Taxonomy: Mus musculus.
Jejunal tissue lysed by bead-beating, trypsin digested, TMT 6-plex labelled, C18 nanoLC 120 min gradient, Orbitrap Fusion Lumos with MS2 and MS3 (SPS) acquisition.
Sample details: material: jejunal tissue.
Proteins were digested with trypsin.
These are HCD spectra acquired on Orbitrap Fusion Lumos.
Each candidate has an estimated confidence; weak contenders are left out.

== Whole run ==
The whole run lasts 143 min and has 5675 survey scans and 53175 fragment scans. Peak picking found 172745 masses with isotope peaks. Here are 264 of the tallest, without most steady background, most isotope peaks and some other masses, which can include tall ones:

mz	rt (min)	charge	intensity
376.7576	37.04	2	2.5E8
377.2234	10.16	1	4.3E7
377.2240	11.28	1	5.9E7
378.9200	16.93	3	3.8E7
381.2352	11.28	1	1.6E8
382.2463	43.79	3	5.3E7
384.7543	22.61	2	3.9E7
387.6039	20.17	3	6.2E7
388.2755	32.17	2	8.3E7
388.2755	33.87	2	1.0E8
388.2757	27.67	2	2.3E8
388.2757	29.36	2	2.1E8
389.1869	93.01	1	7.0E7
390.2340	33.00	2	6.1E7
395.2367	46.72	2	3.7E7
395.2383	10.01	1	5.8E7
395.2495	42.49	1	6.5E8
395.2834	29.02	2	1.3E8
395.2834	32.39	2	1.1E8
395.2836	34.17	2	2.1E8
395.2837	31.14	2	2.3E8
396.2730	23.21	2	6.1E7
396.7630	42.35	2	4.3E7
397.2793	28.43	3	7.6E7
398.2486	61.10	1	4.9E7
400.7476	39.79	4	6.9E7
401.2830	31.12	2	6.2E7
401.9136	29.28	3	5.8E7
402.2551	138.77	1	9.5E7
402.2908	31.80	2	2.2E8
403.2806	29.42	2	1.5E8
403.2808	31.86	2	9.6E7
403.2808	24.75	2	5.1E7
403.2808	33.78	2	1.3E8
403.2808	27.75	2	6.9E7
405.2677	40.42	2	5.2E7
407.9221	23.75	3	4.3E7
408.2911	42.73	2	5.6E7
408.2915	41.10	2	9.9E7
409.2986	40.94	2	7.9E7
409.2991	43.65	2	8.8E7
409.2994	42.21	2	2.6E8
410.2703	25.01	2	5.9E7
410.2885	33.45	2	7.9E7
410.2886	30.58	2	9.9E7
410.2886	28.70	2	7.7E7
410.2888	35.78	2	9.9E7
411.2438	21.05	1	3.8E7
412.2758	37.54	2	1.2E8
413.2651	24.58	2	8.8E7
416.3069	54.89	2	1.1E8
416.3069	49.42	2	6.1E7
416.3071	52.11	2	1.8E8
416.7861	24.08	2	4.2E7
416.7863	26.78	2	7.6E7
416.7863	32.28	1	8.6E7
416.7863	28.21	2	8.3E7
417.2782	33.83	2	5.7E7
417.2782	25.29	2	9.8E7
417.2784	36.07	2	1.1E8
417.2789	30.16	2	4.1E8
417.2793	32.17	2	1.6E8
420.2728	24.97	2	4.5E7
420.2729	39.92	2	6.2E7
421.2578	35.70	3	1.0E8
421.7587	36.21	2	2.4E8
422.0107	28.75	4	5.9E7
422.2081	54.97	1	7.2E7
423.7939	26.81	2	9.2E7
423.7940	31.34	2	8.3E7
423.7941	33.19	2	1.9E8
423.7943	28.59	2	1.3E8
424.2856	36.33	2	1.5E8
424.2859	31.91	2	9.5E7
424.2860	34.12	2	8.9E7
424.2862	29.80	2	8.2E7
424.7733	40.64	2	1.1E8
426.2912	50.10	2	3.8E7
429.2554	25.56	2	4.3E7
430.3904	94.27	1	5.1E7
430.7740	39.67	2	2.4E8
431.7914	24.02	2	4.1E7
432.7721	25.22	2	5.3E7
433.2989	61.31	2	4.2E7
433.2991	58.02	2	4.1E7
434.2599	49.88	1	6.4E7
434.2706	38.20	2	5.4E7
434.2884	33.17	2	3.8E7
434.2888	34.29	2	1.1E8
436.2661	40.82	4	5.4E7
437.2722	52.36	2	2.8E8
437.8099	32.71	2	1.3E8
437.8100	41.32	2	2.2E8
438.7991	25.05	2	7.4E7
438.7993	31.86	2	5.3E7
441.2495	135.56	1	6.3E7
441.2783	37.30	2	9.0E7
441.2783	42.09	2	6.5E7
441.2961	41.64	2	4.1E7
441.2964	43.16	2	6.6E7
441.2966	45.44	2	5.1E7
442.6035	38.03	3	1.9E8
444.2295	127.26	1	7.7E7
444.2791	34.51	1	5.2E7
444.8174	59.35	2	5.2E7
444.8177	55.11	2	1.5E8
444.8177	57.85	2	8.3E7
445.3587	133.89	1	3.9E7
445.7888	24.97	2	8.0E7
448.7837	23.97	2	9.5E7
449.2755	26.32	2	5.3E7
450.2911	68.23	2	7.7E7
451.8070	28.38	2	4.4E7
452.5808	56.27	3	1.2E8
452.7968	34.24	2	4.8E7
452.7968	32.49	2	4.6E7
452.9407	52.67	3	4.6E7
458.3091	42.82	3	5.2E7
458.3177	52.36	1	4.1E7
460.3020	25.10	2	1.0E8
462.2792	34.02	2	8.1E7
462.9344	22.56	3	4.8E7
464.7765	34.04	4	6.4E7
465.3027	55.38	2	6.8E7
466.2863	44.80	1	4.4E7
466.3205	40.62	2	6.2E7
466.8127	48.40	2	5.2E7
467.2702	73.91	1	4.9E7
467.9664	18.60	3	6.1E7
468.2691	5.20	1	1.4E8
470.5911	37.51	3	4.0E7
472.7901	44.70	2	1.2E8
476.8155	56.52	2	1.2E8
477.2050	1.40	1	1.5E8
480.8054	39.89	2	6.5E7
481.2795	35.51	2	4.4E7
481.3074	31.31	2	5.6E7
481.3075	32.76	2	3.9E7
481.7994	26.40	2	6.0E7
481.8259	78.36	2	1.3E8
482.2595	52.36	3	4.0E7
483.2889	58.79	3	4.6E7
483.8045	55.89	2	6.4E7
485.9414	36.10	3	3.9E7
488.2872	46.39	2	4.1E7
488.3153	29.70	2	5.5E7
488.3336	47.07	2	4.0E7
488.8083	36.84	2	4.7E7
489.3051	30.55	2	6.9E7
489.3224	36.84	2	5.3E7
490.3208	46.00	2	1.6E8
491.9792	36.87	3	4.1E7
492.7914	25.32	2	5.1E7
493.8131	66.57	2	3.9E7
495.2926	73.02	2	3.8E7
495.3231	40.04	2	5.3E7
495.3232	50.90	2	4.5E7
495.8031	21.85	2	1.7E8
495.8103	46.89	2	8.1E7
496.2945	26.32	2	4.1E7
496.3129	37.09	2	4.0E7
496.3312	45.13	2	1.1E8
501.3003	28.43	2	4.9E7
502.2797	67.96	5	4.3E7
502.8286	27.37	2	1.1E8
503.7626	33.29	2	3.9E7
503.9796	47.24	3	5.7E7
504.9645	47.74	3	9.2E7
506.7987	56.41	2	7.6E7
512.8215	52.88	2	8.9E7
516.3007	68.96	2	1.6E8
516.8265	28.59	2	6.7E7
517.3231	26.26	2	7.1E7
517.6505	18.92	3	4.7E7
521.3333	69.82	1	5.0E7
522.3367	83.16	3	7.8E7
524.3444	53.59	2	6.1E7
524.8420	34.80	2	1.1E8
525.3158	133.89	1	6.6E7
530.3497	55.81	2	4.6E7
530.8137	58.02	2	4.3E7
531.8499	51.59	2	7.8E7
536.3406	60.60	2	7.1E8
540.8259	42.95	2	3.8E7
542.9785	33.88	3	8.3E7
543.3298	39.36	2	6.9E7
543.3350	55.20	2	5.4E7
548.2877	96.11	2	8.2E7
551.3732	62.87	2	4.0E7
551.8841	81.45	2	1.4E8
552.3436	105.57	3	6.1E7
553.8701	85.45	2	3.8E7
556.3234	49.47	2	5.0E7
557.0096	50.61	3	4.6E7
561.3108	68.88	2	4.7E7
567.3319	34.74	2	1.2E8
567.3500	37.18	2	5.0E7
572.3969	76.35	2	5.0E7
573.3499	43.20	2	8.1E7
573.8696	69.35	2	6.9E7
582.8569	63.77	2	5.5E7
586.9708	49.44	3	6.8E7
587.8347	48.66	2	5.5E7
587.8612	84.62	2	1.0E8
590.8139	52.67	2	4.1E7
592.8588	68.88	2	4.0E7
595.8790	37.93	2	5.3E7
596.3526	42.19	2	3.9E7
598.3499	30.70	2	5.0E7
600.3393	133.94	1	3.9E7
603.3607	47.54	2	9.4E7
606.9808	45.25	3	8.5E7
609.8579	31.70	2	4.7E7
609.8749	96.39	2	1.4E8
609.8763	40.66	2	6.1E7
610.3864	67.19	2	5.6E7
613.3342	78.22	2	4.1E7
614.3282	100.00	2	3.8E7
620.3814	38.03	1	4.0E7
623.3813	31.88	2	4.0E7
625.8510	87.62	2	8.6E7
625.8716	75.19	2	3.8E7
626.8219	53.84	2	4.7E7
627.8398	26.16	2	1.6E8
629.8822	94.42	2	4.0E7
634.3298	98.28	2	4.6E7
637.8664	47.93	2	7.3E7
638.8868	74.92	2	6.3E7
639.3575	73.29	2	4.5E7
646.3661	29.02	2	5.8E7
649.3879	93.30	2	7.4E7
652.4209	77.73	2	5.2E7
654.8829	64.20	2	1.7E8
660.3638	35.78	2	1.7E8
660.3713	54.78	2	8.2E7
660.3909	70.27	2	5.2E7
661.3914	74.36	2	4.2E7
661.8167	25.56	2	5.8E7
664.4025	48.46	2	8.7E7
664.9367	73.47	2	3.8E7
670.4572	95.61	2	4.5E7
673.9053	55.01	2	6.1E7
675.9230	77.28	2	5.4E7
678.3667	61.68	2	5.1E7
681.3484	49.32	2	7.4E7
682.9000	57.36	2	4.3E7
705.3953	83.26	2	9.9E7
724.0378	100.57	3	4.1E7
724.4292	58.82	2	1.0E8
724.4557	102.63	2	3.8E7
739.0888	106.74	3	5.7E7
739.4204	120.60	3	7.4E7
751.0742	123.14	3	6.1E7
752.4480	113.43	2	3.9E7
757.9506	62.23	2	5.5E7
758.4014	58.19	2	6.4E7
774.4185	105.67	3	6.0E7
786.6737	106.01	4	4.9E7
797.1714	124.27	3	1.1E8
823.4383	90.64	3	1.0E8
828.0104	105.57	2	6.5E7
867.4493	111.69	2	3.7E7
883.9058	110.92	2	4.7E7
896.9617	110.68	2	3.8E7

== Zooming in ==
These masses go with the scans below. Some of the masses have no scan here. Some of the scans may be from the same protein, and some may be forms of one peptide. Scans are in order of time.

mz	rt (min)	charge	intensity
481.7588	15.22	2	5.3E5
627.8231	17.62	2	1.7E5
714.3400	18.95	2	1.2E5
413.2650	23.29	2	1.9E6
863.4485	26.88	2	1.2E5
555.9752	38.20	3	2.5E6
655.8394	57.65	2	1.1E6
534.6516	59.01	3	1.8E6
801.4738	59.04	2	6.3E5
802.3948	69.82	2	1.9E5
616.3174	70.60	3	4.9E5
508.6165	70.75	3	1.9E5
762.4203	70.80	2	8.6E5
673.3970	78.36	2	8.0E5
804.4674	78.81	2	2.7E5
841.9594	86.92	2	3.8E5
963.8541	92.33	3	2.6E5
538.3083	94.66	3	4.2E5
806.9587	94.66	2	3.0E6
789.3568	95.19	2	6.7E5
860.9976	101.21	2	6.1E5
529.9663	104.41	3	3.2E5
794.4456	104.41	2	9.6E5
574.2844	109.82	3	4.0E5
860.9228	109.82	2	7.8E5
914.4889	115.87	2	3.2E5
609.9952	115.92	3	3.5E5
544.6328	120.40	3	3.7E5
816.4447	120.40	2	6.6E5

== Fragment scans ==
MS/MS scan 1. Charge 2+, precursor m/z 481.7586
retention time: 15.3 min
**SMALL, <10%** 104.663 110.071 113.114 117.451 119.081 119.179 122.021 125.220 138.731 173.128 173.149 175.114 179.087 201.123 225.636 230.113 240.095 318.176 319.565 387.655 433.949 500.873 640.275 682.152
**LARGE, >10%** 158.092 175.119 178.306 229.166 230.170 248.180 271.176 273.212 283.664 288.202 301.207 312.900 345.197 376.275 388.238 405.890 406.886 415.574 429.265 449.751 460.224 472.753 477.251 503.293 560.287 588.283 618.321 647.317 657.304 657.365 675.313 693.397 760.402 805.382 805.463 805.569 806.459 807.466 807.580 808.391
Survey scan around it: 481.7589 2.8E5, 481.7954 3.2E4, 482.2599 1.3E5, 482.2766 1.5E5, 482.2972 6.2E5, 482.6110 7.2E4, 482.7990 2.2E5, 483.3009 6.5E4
Hits:
- [TMT6plex]-DDGASLR	90%
Protein: Fidgetin-like protein 2 (Fignl2, J3QK54)
Identified fragments:
  175.119 y_1
  288.202 y_2
  503.293 y_5
  618.321 y_6
  345.197 b_1
  460.224 b_2
  588.283 b_4
  675.313 b_5
  158.092 y_1-NH3
  271.176 y_2-NH3
  657.304 b_5-H2O
  560.287 a_4
  647.317 a_5
  472.753 precursor-H2O 2+
  173.128 SL-CO internal
  201.123 SL internal
  230.170 whole tag

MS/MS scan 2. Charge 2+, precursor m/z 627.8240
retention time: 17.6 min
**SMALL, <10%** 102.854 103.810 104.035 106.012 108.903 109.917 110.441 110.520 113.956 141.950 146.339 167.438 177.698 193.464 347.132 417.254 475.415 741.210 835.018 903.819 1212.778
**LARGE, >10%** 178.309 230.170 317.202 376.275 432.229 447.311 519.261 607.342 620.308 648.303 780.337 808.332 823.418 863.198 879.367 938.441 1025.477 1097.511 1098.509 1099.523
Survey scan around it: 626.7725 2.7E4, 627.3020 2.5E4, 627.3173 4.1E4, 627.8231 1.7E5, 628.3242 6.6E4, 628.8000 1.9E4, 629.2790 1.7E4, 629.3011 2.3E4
Hits:
- [TMT6plex]-SDGNEM[Oxidation]K[TMT6plex]	35%
Protein: Transformation/transcription domain-associated protein (Trrap, Q80YV3), if the peptide is right
Identified fragments:
  376.275 y_1
  823.418 y_5
  938.441 y_6
  317.202 b_1
  432.229 b_2
  879.367 b_6
  230.170 whole tag

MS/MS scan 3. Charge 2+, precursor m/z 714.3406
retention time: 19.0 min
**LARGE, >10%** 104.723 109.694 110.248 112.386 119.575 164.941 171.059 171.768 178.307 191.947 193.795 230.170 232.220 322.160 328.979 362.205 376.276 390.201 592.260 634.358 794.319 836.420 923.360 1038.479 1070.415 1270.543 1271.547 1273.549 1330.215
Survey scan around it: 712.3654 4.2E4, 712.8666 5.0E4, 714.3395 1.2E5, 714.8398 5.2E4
Hits:
- [TMT6plex]-C[Carbamidomethyl]SDSDEEK[TMT6plex]	98%
Protein: Clathrin interactor 1 (Clint1, Q99KN9)
Identified fragments:
  376.276 y_1
  634.358 y_3
  836.420 y_5
  1038.479 y_7
  390.201 b_1
  592.260 b_3
  794.319 b_5
  923.360 b_6
  362.205 a_1
  230.170 whole tag

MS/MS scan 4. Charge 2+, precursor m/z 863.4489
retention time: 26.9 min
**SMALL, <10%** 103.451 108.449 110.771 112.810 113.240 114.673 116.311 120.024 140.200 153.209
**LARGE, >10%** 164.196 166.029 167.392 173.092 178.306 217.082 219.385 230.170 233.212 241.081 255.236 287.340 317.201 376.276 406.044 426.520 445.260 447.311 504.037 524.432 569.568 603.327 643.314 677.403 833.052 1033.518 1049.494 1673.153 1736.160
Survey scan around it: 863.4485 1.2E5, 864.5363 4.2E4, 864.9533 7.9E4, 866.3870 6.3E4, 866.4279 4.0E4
Hits:
- [TMT6plex]-SAGTGTTEDTEAK[TMT6plex]	99%
Protein: SAP domain-containing ribonucleoprotein (Sarnp, Q9D1J3)
Identified fragments:
  376.276 y_1
  447.311 y_2
  677.403 y_4
  317.201 b_1
  445.260 b_3
  603.327 b_5
  1049.494 b_9
  230.170 whole tag

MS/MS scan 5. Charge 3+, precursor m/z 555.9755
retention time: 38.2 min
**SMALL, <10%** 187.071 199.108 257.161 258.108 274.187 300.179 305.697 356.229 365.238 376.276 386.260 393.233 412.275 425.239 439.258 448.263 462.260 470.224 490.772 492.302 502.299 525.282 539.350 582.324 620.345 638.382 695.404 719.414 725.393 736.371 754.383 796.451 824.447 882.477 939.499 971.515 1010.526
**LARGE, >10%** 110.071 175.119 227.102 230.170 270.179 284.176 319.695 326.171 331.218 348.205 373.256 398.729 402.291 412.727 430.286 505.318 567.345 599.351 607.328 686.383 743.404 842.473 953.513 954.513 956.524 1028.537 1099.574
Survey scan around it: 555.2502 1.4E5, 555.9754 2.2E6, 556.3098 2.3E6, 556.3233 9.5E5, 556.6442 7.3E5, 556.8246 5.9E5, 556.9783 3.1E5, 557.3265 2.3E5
Hits:
- [TMT6plex]-TVHAGEVGSPEVVR	99%
Protein: Adenosine deaminase (Ada, P03958)
Identified fragments:
  175.119 y_1
  274.187 y_2
  373.256 y_3
  502.299 y_4
  599.351 y_5
  300.179 y_5 2+
  686.383 y_6
  743.404 y_7
  842.473 y_8
  971.515 y_9
  1028.537 y_10
  1099.574 y_11
  331.218 b_1
  430.286 b_2
  567.345 b_3
  284.176 b_3 2+
  638.382 b_4
  319.695 b_4 2+
  695.404 b_5
  348.205 b_5 2+
  824.447 b_6
  412.727 b_6 2+
  462.260 b_7 2+
  490.772 b_8 2+
  257.161 y_2-NH3
  356.229 y_3-NH3
  582.324 y_5-NH3
  725.393 y_7-H2O
  953.513 y_9-H2O
  1010.526 y_10-H2O
  412.275 b_2-H2O
  525.282 b_9-H2O 2+
  402.291 a_2
  539.350 a_3
  796.451 a_6
  187.071 GE internal
  199.108 PE-CO internal
  227.102 PE internal
  258.108 AGE internal
  326.171 PEV internal
  425.239 PEVV internal
  110.071 immonium H
  230.170 whole tag
  954.513 y_9-H2O iso1

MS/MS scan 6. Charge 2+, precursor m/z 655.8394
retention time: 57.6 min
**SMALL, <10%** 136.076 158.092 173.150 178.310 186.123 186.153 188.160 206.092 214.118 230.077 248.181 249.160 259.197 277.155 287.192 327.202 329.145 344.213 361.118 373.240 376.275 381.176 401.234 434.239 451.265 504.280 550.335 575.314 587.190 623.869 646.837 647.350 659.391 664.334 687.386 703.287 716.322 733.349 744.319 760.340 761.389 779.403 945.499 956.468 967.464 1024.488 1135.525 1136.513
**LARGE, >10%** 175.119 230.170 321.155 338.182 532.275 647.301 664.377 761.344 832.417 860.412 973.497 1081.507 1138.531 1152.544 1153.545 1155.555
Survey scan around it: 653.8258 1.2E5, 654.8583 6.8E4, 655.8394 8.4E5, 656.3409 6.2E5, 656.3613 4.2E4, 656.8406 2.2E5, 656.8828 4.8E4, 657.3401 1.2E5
Hits:
- [TMT6plex]-GGGMDNVLYR	99%
Protein: Cytochrome c oxidase subunit 7A1, mitochondrial (Cox7a1, P56392)
Identified fragments:
  175.119 y_1
  338.182 y_2
  451.265 y_3
  550.335 y_4
  664.377 y_5
  779.403 y_6
  967.464 y_8
  1024.488 y_9
  287.192 b_1
  344.213 b_2
  401.234 b_3
  532.275 b_4
  647.301 b_5
  761.344 b_6
  860.412 b_7
  973.497 b_8
  158.092 y_1-NH3
  321.155 y_2-NH3
  434.239 y_3-NH3
  647.350 y_5-NH3
  761.389 y_6-H2O
  744.319 b_6-NH3
  956.468 b_8-NH3
  259.197 a_1
  373.240 a_3
  504.280 a_4
  733.349 a_6
  832.417 a_7
  945.499 a_8
  646.837 precursor-H2O 2+
  186.123 NV-CO internal
  214.118 NV internal
  230.077 DN internal
  249.160 LY-CO internal
  277.155 LY internal
  327.202 NVL internal
  329.145 DNV internal
  361.118 MDN internal
  136.076 immonium Y
  230.170 whole tag

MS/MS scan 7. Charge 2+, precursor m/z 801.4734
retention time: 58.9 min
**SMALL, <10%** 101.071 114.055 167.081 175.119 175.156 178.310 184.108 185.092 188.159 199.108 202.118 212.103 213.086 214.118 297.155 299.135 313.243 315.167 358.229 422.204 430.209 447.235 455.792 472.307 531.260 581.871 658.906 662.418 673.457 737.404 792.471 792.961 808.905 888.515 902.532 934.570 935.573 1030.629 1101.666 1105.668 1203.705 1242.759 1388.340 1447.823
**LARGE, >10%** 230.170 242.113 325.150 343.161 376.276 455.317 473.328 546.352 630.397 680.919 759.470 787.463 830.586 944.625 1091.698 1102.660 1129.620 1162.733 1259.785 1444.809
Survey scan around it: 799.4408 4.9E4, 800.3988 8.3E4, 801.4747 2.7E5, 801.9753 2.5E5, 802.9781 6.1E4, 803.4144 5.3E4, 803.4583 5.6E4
Hits:
- [Acetyl]-AQTPAFNK[TMT6plex]PK[TMT6plex]	99%
Protein: Adenosine deaminase (Ada, P03958)
Identified fragments:
  376.276 y_1
  473.328 y_2
  830.586 y_3
  944.625 y_4
  1091.698 y_5
  546.352 y_5 2+
  1162.733 y_6
  581.871 y_6 2+
  1259.785 y_7
  630.397 y_7 2+
  680.919 y_8 2+
  114.055 b_1
  242.113 b_2
  343.161 b_3
  1129.620 b_8
  455.317 y_2-H2O
  1242.759 y_7-NH3
  325.150 b_3-H2O
  422.204 b_4-H2O
  214.118 a_2
  315.167 a_3
  792.471 precursor-H2O 2+
  792.961 precursor-NH3 2+
  199.108 TP internal
  430.209 PAFN internal
  472.307 NK[TMT6plex] internal
  787.463 PAFNK[TMT6plex] internal
  101.071 immonium Q
  230.170 whole tag

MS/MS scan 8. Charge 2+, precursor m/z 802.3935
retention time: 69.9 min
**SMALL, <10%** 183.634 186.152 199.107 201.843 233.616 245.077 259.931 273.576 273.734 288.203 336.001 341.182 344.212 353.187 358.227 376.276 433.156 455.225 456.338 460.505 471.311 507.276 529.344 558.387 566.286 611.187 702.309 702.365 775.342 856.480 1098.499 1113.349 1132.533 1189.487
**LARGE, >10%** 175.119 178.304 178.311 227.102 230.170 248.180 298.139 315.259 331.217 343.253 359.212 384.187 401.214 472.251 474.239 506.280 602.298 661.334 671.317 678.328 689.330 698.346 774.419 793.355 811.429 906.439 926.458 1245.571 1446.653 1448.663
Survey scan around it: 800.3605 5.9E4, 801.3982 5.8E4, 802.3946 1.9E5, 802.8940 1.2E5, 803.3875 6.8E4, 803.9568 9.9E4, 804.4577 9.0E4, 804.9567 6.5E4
Hits:
- [TMT6plex]-EFGDDIPEAPER	99%
Protein: Asparagine--tRNA ligase, cytoplasmic (Nars1, Q8BP47)
Identified fragments:
  175.119 y_1
  401.214 y_3
  472.251 y_4
  698.346 y_6
  811.429 y_7
  926.458 y_8
  1098.499 y_10
  1245.571 y_11
  359.212 b_1
  506.280 b_2
  678.328 b_4
  793.355 b_5
  906.439 b_6
  1132.533 b_8
  384.187 y_3-NH3
  455.225 y_4-NH3
  775.342 b_5-H2O
  331.217 a_1
  199.107 PE-CO internal
  227.102 PE internal
  298.139 PEA internal
  230.170 whole tag

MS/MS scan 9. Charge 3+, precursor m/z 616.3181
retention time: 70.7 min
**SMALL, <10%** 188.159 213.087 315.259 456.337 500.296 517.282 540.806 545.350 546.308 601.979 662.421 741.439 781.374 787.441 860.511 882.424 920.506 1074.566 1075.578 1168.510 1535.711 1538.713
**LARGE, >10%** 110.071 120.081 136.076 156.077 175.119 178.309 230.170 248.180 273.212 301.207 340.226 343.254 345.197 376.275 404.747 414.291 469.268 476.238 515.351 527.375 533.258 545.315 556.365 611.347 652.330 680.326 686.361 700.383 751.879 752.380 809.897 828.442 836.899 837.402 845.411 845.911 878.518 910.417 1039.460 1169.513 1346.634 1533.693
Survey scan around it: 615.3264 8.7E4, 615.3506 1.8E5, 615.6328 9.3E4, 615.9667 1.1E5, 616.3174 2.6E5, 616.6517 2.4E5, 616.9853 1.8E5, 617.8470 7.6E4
Hits:
- [TMT6plex]-DMGFTEEEFK[TMT6plex]R	99%
Protein: Adenosine deaminase (Ada, P03958)
Identified fragments:
  175.119 y_1
  340.226 y_3 2+
  404.747 y_4 2+
  469.268 y_5 2+
  686.361 y_9 2+
  751.879 y_10 2+
  345.197 b_1
  476.238 b_2
  533.258 b_3
  680.326 b_4
  781.374 b_5
  910.417 b_6
  1039.460 b_7
  1168.510 b_8
  515.351 y_2-NH3
  662.421 y_3-NH3
  920.506 y_5-NH3
  652.330 a_4
  882.424 a_6
  120.081 immonium F
  230.170 whole tag
  1169.513 b_8 iso1

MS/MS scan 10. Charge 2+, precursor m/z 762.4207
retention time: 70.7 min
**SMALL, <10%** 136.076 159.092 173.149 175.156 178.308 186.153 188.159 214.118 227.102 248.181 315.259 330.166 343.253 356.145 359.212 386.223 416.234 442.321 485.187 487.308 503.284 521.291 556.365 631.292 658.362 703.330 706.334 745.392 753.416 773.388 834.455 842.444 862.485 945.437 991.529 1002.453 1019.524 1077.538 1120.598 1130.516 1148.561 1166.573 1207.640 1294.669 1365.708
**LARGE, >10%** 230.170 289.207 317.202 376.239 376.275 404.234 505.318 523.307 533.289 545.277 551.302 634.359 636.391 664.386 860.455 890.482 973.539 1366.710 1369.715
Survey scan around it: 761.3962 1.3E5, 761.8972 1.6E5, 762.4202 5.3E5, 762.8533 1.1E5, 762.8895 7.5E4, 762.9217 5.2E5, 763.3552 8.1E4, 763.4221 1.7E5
Hits:
- [TMT6plex]-SSFLPEEEK[TMT6plex]	99%
Protein: Adenosine deaminase (Ada, P03958)
Identified fragments:
  376.275 y_1
  505.318 y_2
  634.359 y_3
  860.455 y_5
  973.539 y_6
  1120.598 y_7
  1207.640 y_8
  317.202 b_1
  404.234 b_2
  551.302 b_3
  664.386 b_4
  890.482 b_6
  1019.524 b_7
  1148.561 b_8
  487.308 y_2-H2O
  745.392 y_4-H2O
  842.444 y_5-H2O
  386.223 b_2-H2O
  533.289 b_3-H2O
  289.207 a_1
  376.239 a_2
  523.307 a_3
  636.391 a_4
  862.485 a_6
  991.529 a_7
  753.416 precursor-H2O 2+
  227.102 PE internal
  356.145 PEE internal
  485.187 PEEE internal
  230.170 whole tag

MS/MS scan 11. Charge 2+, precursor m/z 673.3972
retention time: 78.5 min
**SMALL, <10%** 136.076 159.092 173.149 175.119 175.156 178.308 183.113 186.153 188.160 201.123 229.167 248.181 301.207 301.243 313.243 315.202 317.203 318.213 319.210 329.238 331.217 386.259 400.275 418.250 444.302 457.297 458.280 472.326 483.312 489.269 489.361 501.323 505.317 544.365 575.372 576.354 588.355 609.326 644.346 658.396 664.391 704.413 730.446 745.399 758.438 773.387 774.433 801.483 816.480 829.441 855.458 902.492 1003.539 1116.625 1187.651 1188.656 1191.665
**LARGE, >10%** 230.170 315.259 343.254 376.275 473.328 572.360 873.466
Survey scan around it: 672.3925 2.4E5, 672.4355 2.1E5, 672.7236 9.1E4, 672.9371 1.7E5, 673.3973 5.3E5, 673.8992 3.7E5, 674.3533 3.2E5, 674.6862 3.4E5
Hits:
- [TMT6plex]-LTGAWDPK[TMT6plex]	99%
Protein: Adenosine deaminase (Ada, P03958)
Identified fragments:
  376.275 y_1
  473.328 y_2
  588.355 y_3
  774.433 y_4
  902.492 y_6
  1003.539 y_7
  343.254 b_1
  444.302 b_2
  501.323 b_3
  572.360 b_4
  758.438 b_5
  873.466 b_6
  483.312 b_3-H2O
  855.458 b_6-H2O
  315.259 a_1
  544.365 a_4
  730.446 a_5
  664.391 precursor-H2O 2+
  159.092 immonium W
  230.170 whole tag

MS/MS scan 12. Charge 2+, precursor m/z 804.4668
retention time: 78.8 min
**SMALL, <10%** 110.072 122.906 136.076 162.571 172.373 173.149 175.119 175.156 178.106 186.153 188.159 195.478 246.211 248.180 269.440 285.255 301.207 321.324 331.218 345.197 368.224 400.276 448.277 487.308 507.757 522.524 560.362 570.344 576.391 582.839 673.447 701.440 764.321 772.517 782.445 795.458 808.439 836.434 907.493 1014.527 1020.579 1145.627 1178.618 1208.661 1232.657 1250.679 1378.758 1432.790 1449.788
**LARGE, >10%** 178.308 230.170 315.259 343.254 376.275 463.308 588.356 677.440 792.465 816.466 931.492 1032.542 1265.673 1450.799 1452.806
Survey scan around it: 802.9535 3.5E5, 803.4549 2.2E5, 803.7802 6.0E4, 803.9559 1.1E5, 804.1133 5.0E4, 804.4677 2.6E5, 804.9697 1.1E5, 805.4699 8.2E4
Hits:
- [TMT6plex]-IGSTIDDTISK[TMT6plex]	99%
Protein: Clathrin interactor 1 (Clint1, Q99KN9)
Identified fragments:
  376.275 y_1
  463.308 y_2
  576.391 y_3
  677.440 y_4
  792.465 y_5
  907.493 y_6
  1020.579 y_7
  1208.661 y_9
  1265.673 y_10
  343.254 b_1
  400.276 b_2
  487.308 b_3
  588.356 b_4
  701.440 b_5
  816.466 b_6
  931.492 b_7
  1032.542 b_8
  1145.627 b_9
  1232.657 b_10
  570.344 b_4-H2O
  1014.527 b_8-H2O
  315.259 a_1
  560.362 a_4
  673.447 a_5
  795.458 precursor-H2O 2+
  230.170 whole tag

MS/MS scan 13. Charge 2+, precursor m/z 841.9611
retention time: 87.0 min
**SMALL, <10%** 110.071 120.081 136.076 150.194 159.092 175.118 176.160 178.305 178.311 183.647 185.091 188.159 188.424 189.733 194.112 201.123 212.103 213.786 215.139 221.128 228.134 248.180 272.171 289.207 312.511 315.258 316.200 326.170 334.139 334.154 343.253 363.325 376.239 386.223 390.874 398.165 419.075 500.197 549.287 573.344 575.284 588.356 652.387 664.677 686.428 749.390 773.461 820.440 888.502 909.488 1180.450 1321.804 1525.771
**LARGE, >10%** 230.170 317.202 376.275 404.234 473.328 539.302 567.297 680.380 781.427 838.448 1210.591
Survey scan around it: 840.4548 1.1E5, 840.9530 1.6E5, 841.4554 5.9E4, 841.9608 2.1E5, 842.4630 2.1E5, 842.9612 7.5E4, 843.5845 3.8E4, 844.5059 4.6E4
Relative to scan 11, this peptide measures about 337.13 Da heavier. Shared peaks include that scan's y_1, y_2 and y_3. Moved by the same mass: scan 11's b_1 to 680.380 (b_4 here), b_2 to 781.427 (b_5 here), b_3 to 838.448 (b_6 here), b_4 to 909.488 (b_7 here), b_6 to 1210.591 (b_9 here).
Hits:
- [TMT6plex]-SSYLTGAWDPK[TMT6plex]	99%
Protein: Adenosine deaminase (Ada, P03958)
Identified fragments:
  376.275 y_1
  473.328 y_2
  588.356 y_3
  317.202 b_1
  404.234 b_2
  567.297 b_3
  680.380 b_4
  781.427 b_5
  838.448 b_6
  909.488 b_7
  1210.591 b_9
  386.223 b_2-H2O
  549.287 b_3-H2O
  820.440 b_6-H2O
  289.207 a_1
  376.239 a_2
  539.302 a_3
  652.387 a_4
  215.139 LT internal
  136.076 immonium Y
  159.092 immonium W
  230.170 whole tag

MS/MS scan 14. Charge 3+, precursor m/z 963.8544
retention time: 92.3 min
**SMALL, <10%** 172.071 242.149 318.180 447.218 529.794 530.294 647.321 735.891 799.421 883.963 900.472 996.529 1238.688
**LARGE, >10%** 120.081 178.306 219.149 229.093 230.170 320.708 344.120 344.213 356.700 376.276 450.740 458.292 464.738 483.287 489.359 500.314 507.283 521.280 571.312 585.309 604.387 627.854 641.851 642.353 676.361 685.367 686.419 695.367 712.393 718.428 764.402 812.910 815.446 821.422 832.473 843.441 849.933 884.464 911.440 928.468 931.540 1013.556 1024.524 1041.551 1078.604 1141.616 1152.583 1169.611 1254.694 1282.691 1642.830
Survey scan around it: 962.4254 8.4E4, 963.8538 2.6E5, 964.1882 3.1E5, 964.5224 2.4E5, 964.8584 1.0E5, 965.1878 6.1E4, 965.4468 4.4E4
Hits:
- [TMT6plex]-NRPDSELQLSTGNGLFVNNDLK[TMT6plex]	99%
Protein: Alpha-1-antitrypsin 1-1 (Serpina1a, P07758) (or a close relative)
Identified fragments:
  376.276 y_1
  489.359 y_2
  604.387 y_3
  718.428 y_4
  832.473 y_5
  931.540 y_6
  1078.604 y_7
  344.213 b_1
  500.314 b_2
  712.393 b_4
  356.700 b_4 2+
  799.421 b_5
  928.468 b_6
  464.738 b_6 2+
  1041.551 b_7
  521.280 b_7 2+
  1169.611 b_8
  585.309 b_8 2+
  1282.691 b_9
  641.851 b_9 2+
  685.367 b_10 2+
  735.891 b_11 2+
  764.402 b_12 2+
  821.422 b_13 2+
  849.933 b_14 2+
  815.446 y_5-NH3
  483.287 b_2-NH3
  242.149 b_2-NH3 2+
  695.367 b_4-NH3
  911.440 b_6-NH3
  1024.524 b_7-NH3
  1152.583 b_8-NH3
  676.361 b_10-H2O 2+
  812.910 b_13-NH3 2+
  900.472 a_6
  1013.556 a_7
  1141.616 a_8
  1254.694 a_9
  172.071 GN internal
  229.093 NN internal
  318.180 GLF internal
  344.120 NND internal
  120.081 immonium F
  230.170 whole tag
  642.353 b_9 2+ iso1

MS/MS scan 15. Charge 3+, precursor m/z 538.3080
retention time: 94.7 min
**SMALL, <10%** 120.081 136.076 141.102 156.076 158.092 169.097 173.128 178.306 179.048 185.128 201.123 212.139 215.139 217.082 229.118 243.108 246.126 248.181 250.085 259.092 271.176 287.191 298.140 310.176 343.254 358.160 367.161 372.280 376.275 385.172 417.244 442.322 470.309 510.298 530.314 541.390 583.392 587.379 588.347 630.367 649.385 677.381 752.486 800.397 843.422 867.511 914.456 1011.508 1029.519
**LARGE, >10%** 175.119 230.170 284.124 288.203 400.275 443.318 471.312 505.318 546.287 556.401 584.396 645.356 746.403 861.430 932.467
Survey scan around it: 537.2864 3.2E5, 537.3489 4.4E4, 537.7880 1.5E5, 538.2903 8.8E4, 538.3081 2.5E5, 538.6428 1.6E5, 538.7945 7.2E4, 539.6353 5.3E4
Hits:
- [TMT6plex]-GIALPADTVEELR	99%
Protein: Adenosine deaminase (Ada, P03958)
Identified fragments:
  175.119 y_1
  288.203 y_2
  417.244 y_3
  546.287 y_4
  645.356 y_5
  746.403 y_6
  861.430 y_7
  932.467 y_8
  1029.519 y_9
  287.191 b_1
  400.275 b_2
  471.312 b_3
  584.396 b_4
  752.486 b_6
  867.511 b_7
  158.092 y_1-NH3
  271.176 y_2-NH3
  843.422 y_7-H2O
  914.456 y_8-H2O
  1011.508 y_9-H2O
  372.280 a_2
  443.318 a_3
  556.401 a_4
  141.102 PA-CO internal
  169.097 PA internal
  173.128 TV-CO internal
  185.128 IA internal
  201.123 TV internal
  217.082 DT internal
  229.118 VE internal
  259.092 EE internal
  284.124 PAD internal
  358.160 VEE internal
  385.172 PADT internal
  230.170 whole tag

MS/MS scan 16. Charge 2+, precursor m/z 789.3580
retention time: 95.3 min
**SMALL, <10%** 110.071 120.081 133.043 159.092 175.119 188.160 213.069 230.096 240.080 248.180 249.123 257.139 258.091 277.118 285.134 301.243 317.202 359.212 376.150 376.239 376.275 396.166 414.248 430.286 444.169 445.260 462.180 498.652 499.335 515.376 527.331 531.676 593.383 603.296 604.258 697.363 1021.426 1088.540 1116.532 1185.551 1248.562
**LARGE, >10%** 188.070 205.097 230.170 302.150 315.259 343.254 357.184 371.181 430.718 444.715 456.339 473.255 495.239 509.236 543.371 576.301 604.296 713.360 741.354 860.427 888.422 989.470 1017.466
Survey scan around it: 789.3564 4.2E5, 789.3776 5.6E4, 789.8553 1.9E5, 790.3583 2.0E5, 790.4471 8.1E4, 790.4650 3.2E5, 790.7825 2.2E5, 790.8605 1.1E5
Hits:
- [TMT6plex]-ENMHFEVC[Carbamidomethyl]PW	99%
Protein: Adenosine deaminase (Ada, P03958)
Identified fragments:
  205.097 y_1
  302.150 y_2
  462.180 y_3
  359.212 b_1
  473.255 b_2
  604.296 b_3
  741.354 b_4
  888.422 b_5
  444.715 b_5 2+
  1017.466 b_6
  509.236 b_6 2+
  1116.532 b_7
  444.169 y_3-H2O
  445.260 a_2
  576.301 a_3
  713.360 a_4
  860.427 a_5
  989.470 a_6
  1088.540 a_7
  230.096 C[Carbamidomethyl]P-CO internal
  249.123 FE-CO internal
  257.139 HF-CO internal
  258.091 C[Carbamidomethyl]P internal
  277.118 FE internal
  285.134 HF internal
  110.071 immonium H
  120.081 immonium F
  133.043 immonium C(cam)
  159.092 immonium W
  230.170 whole tag

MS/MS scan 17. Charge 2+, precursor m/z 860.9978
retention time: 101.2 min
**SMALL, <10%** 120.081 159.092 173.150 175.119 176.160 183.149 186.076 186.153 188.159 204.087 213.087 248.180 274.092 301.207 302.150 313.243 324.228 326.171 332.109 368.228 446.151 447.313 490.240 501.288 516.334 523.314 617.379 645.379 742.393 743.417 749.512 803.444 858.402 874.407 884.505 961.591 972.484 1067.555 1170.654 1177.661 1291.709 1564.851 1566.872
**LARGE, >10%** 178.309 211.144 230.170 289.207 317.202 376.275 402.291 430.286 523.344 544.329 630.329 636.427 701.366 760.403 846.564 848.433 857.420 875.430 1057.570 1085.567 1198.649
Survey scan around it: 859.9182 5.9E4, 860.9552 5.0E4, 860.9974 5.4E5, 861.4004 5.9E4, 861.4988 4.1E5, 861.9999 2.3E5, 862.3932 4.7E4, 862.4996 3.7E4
Hits:
- [TMT6plex]-SLNTDDPLIFK[TMT6plex]	99%
Protein: Adenosine deaminase (Ada, P03958)
Identified fragments:
  376.275 y_1
  523.344 y_2
  636.427 y_3
  749.512 y_4
  846.564 y_5
  961.591 y_6
  1177.661 y_8
  1291.709 y_9
  317.202 b_1
  430.286 b_2
  544.329 b_3
  645.379 b_4
  760.403 b_5
  875.430 b_6
  972.484 b_7
  1085.567 b_8
  1198.649 b_9
  742.393 b_5-H2O
  857.420 b_6-H2O
  858.402 b_6-NH3
  1067.555 b_8-H2O
  289.207 a_1
  402.291 a_2
  516.334 a_3
  617.379 a_4
  1057.570 a_8
  1170.654 a_9
  183.149 PL-CO internal
  211.144 PL internal
  213.087 DP internal
  324.228 PLI internal
  326.171 DPL internal
  332.109 TDD internal
  446.151 NTDD internal
  120.081 immonium F
  230.170 whole tag

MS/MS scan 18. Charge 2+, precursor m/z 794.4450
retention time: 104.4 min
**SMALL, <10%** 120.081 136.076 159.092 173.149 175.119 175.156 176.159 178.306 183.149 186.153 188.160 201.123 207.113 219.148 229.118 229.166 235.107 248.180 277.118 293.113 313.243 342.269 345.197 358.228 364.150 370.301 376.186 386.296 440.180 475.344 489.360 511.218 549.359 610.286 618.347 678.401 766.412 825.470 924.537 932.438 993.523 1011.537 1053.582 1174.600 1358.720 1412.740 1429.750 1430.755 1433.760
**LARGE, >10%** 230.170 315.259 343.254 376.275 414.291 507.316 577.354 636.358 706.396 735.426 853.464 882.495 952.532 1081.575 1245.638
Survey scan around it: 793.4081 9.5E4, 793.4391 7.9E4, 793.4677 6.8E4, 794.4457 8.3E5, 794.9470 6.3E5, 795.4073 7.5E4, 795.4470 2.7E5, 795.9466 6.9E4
Hits:
- [TMT6plex]-IAYEFVEMK[TMT6plex]	99%
Protein: Adenosine deaminase (Ada, P03958)
Identified fragments:
  376.275 y_1
  507.316 y_2
  636.358 y_3
  735.426 y_4
  882.495 y_5
  1011.537 y_6
  1174.600 y_7
  1245.638 y_8
  343.254 b_1
  414.291 b_2
  577.354 b_3
  706.396 b_4
  853.464 b_5
  952.532 b_6
  1081.575 b_7
  618.347 y_3-H2O
  993.523 y_6-H2O
  315.259 a_1
  386.296 a_2
  549.359 a_3
  678.401 a_4
  825.470 a_5
  924.537 a_6
  1053.582 a_7
  201.123 VE-CO internal
  207.113 AY-CO internal
  229.118 VE internal
  235.107 AY internal
  277.118 EF internal
  293.113 YE internal
  364.150 AYE internal
  376.186 EFV internal
  440.180 YEF internal
  511.218 AYEF internal
  120.081 immonium F
  136.076 immonium Y
  230.170 whole tag

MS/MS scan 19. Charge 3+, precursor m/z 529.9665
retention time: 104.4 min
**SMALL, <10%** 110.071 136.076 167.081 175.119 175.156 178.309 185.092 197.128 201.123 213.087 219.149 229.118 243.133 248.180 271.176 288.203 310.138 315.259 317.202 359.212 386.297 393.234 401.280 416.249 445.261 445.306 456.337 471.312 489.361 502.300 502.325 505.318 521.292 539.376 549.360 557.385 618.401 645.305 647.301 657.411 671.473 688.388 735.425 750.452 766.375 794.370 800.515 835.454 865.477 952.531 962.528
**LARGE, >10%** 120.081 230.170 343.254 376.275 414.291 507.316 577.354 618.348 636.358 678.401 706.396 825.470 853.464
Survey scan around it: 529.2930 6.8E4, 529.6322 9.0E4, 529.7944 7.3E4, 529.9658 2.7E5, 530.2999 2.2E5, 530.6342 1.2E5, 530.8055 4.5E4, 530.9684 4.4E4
The same neutral mass as scan 18, in a different charge state and at about the same time. The peaks in common include scan 18's b_3, b_4, b_5, b_6, y_1, y_2, y_3 and y_4.
Hits:
- [TMT6plex]-IAYEFVEMK[TMT6plex]	99%
Protein: Adenosine deaminase (Ada, P03958)
Identified fragments:
  376.275 y_1
  507.316 y_2
  636.358 y_3
  735.425 y_4
  343.254 b_1
  414.291 b_2
  577.354 b_3
  706.396 b_4
  853.464 b_5
  952.531 b_6
  618.348 y_3-H2O
  359.212 y_4-H2O 2+
  688.388 b_4-H2O
  835.454 b_5-H2O
  315.259 a_1
  386.297 a_2
  549.360 a_3
  678.401 a_4
  825.470 a_5
  201.123 VE-CO internal
  229.118 VE internal
  120.081 immonium F
  136.076 immonium Y
  230.170 whole tag

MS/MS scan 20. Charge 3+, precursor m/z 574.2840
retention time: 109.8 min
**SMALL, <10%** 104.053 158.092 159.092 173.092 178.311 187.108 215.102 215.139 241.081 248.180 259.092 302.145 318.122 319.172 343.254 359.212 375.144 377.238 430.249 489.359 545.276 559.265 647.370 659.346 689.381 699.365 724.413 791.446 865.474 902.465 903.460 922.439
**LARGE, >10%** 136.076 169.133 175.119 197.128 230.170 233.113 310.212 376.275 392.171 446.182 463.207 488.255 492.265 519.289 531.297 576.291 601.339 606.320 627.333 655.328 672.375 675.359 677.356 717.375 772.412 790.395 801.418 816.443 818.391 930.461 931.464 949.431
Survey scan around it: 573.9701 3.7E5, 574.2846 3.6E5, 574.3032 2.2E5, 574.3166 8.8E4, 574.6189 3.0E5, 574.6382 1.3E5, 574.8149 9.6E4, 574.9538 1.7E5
Hits:
- [TMT6plex]-FDYYMPVIAGC[Carbamidomethyl]R	99%
Protein: Adenosine deaminase (Ada, P03958)
Identified fragments:
  175.119 y_1
  392.171 y_3
  463.207 y_4
  576.291 y_5
  675.359 y_6
  772.412 y_7
  903.460 y_8
  377.238 b_1
  492.265 b_2
  655.328 b_3
  818.391 b_4
  949.431 b_5
  158.092 y_1-NH3
  318.122 y_2-NH3
  375.144 y_3-NH3
  446.182 y_4-NH3
  559.265 y_5-NH3
  627.333 a_3
  790.395 a_4
  169.133 PV-CO internal
  197.128 PV internal
  310.212 PVI internal
  104.053 immonium M
  136.076 immonium Y
  230.170 whole tag
Probably mixed in: [TMT6plex]-EELAEELASSLSGR (3+, m/z 573.97): y_3 319.172, b_2 488.255, y_5 519.289, b_3 601.339, y_6 606.320, b_4 672.375, y_7 677.356, b_5 801.418, b_6 930.461

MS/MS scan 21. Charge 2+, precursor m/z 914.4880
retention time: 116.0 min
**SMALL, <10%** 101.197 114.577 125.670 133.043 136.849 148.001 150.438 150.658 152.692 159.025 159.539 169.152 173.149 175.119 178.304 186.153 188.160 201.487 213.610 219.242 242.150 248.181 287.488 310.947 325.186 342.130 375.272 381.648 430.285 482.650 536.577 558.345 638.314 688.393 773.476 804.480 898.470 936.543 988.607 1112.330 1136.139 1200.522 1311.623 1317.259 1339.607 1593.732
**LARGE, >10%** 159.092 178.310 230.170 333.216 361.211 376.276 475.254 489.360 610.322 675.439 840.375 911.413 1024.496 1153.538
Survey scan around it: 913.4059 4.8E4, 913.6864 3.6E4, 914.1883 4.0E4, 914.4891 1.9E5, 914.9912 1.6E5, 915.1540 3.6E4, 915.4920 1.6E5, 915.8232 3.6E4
Hits:
- [TMT6plex]-MNYSDAIEWLK[TMT6plex]	99%
Protein: Asparagine--tRNA ligase, cytoplasmic (Nars1, Q8BP47)
Identified fragments:
  376.276 y_1
  489.360 y_2
  675.439 y_3
  804.480 y_4
  988.607 y_6
  361.211 b_1
  475.254 b_2
  638.314 b_3
  840.375 b_5
  911.413 b_6
  1024.496 b_7
  1153.538 b_8
  1339.607 b_9
  333.216 a_1
  610.322 a_3
  1311.623 a_9
  159.092 immonium W
  230.170 whole tag

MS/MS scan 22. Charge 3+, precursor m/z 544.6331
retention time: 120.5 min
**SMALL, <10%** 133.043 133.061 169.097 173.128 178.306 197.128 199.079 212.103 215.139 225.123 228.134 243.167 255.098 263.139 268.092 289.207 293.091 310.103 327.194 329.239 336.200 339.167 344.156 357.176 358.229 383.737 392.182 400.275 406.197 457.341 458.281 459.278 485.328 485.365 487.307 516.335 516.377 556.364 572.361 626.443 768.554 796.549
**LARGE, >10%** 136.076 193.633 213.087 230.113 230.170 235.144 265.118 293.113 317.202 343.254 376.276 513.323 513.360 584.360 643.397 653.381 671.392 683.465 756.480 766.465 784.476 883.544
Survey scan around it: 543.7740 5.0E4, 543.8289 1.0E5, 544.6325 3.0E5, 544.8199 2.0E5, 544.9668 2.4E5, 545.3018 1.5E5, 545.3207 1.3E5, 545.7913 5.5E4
Hits:
- [TMT6plex]-SPVASIVYELNPN	99%
Protein: Asparagine--tRNA ligase, cytoplasmic (Nars1, Q8BP47)
Identified fragments:
  133.061 y_1
  230.113 y_2
  344.156 y_3
  317.202 b_1
  513.323 b_3
  584.360 b_4
  671.392 b_5
  784.476 b_6
  883.544 b_7
  212.103 y_2-H2O
  213.087 y_2-NH3
  653.381 b_5-H2O
  766.465 b_6-H2O
  289.207 a_1
  485.328 a_3
  556.364 a_4
  643.397 a_5
  756.480 a_6
  197.128 PV internal
  228.134 LN internal
  235.144 VY-CO internal
  263.139 VY internal
  265.118 YE-CO internal
  293.113 YE internal
  339.167 ELN-H2O internal
  357.176 ELN internal
  392.182 VYE internal
  406.197 YEL internal
  136.076 immonium Y
  230.170 whole tag

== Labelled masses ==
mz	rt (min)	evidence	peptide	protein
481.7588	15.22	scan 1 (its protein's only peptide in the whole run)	[TMT6plex]-DDGASLR	Fignl2 (rests on one peptide)
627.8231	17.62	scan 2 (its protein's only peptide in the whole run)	[TMT6plex]-SDGNEM[Oxidation]K[TMT6plex] (only a guess)	Trrap, if the peptide is right (rests on one peptide)
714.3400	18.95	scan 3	[TMT6plex]-C[Carbamidomethyl]SDSDEEK[TMT6plex]	Clint1
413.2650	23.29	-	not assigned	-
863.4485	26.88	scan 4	[TMT6plex]-SAGTGTTEDTEAK[TMT6plex]	Sarnp
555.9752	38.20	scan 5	[TMT6plex]-TVHAGEVGSPEVVR	Ada
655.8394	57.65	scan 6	[TMT6plex]-GGGMDNVLYR	Cox7a1
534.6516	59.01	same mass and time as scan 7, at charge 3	[Acetyl]-AQTPAFNK[TMT6plex]PK[TMT6plex]	Ada
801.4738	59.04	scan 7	[Acetyl]-AQTPAFNK[TMT6plex]PK[TMT6plex]	Ada
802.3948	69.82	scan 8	[TMT6plex]-EFGDDIPEAPER	Nars1
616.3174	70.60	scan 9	[TMT6plex]-DMGFTEEEFK[TMT6plex]R	Ada
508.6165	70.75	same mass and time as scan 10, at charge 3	[TMT6plex]-SSFLPEEEK[TMT6plex]	Ada
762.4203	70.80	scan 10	[TMT6plex]-SSFLPEEEK[TMT6plex]	Ada
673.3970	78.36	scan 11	[TMT6plex]-LTGAWDPK[TMT6plex]	Ada
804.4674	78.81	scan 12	[TMT6plex]-IGSTIDDTISK[TMT6plex]	Clint1
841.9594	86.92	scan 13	[TMT6plex]-SSYLTGAWDPK[TMT6plex]	Ada
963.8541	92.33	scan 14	[TMT6plex]-NRPDSELQLSTGNGLFVNNDLK[TMT6plex]	Serpina1a (or a close relative)
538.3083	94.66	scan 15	[TMT6plex]-GIALPADTVEELR	Ada
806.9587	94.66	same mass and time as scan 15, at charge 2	[TMT6plex]-GIALPADTVEELR	Ada
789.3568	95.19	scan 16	[TMT6plex]-ENMHFEVC[Carbamidomethyl]PW	Ada
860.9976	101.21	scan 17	[TMT6plex]-SLNTDDPLIFK[TMT6plex]	Ada
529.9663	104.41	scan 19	[TMT6plex]-IAYEFVEMK[TMT6plex]	Ada
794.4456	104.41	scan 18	[TMT6plex]-IAYEFVEMK[TMT6plex]	Ada
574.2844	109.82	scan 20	[TMT6plex]-FDYYMPVIAGC[Carbamidomethyl]R	Ada
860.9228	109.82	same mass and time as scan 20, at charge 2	[TMT6plex]-FDYYMPVIAGC[Carbamidomethyl]R	Ada
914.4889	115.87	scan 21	[TMT6plex]-MNYSDAIEWLK[TMT6plex]	Nars1
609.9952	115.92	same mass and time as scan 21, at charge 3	[TMT6plex]-MNYSDAIEWLK[TMT6plex]	Nars1
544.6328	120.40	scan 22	[TMT6plex]-SPVASIVYELNPN	Nars1
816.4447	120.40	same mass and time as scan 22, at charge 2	[TMT6plex]-SPVASIVYELNPN	Nars1

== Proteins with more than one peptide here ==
- Scans 3 and 12: 2 peptides of Clathrin interactor 1 (Clint1, Q99KN9). These scans cover residues 216-226 and 239-246 of its 631 residues.
- Scans 5, 7, 9, 10, 11, 13, 15, 16, 17, 18, 19 and 20: 11 peptides of Adenosine deaminase (Ada, P03958). These scans cover residues 2-11, 35-47, 65-76, 82-90, 212-225, 255-275, 291-301, 314-324 and 332-340 of its 352 residues.
- Scans 8, 21 and 22: 3 peptides of Asparagine--tRNA ligase, cytoplasmic (Nars1, Q8BP47). These scans cover residues 379-391, 402-412 and 425-436 of its 559 residues.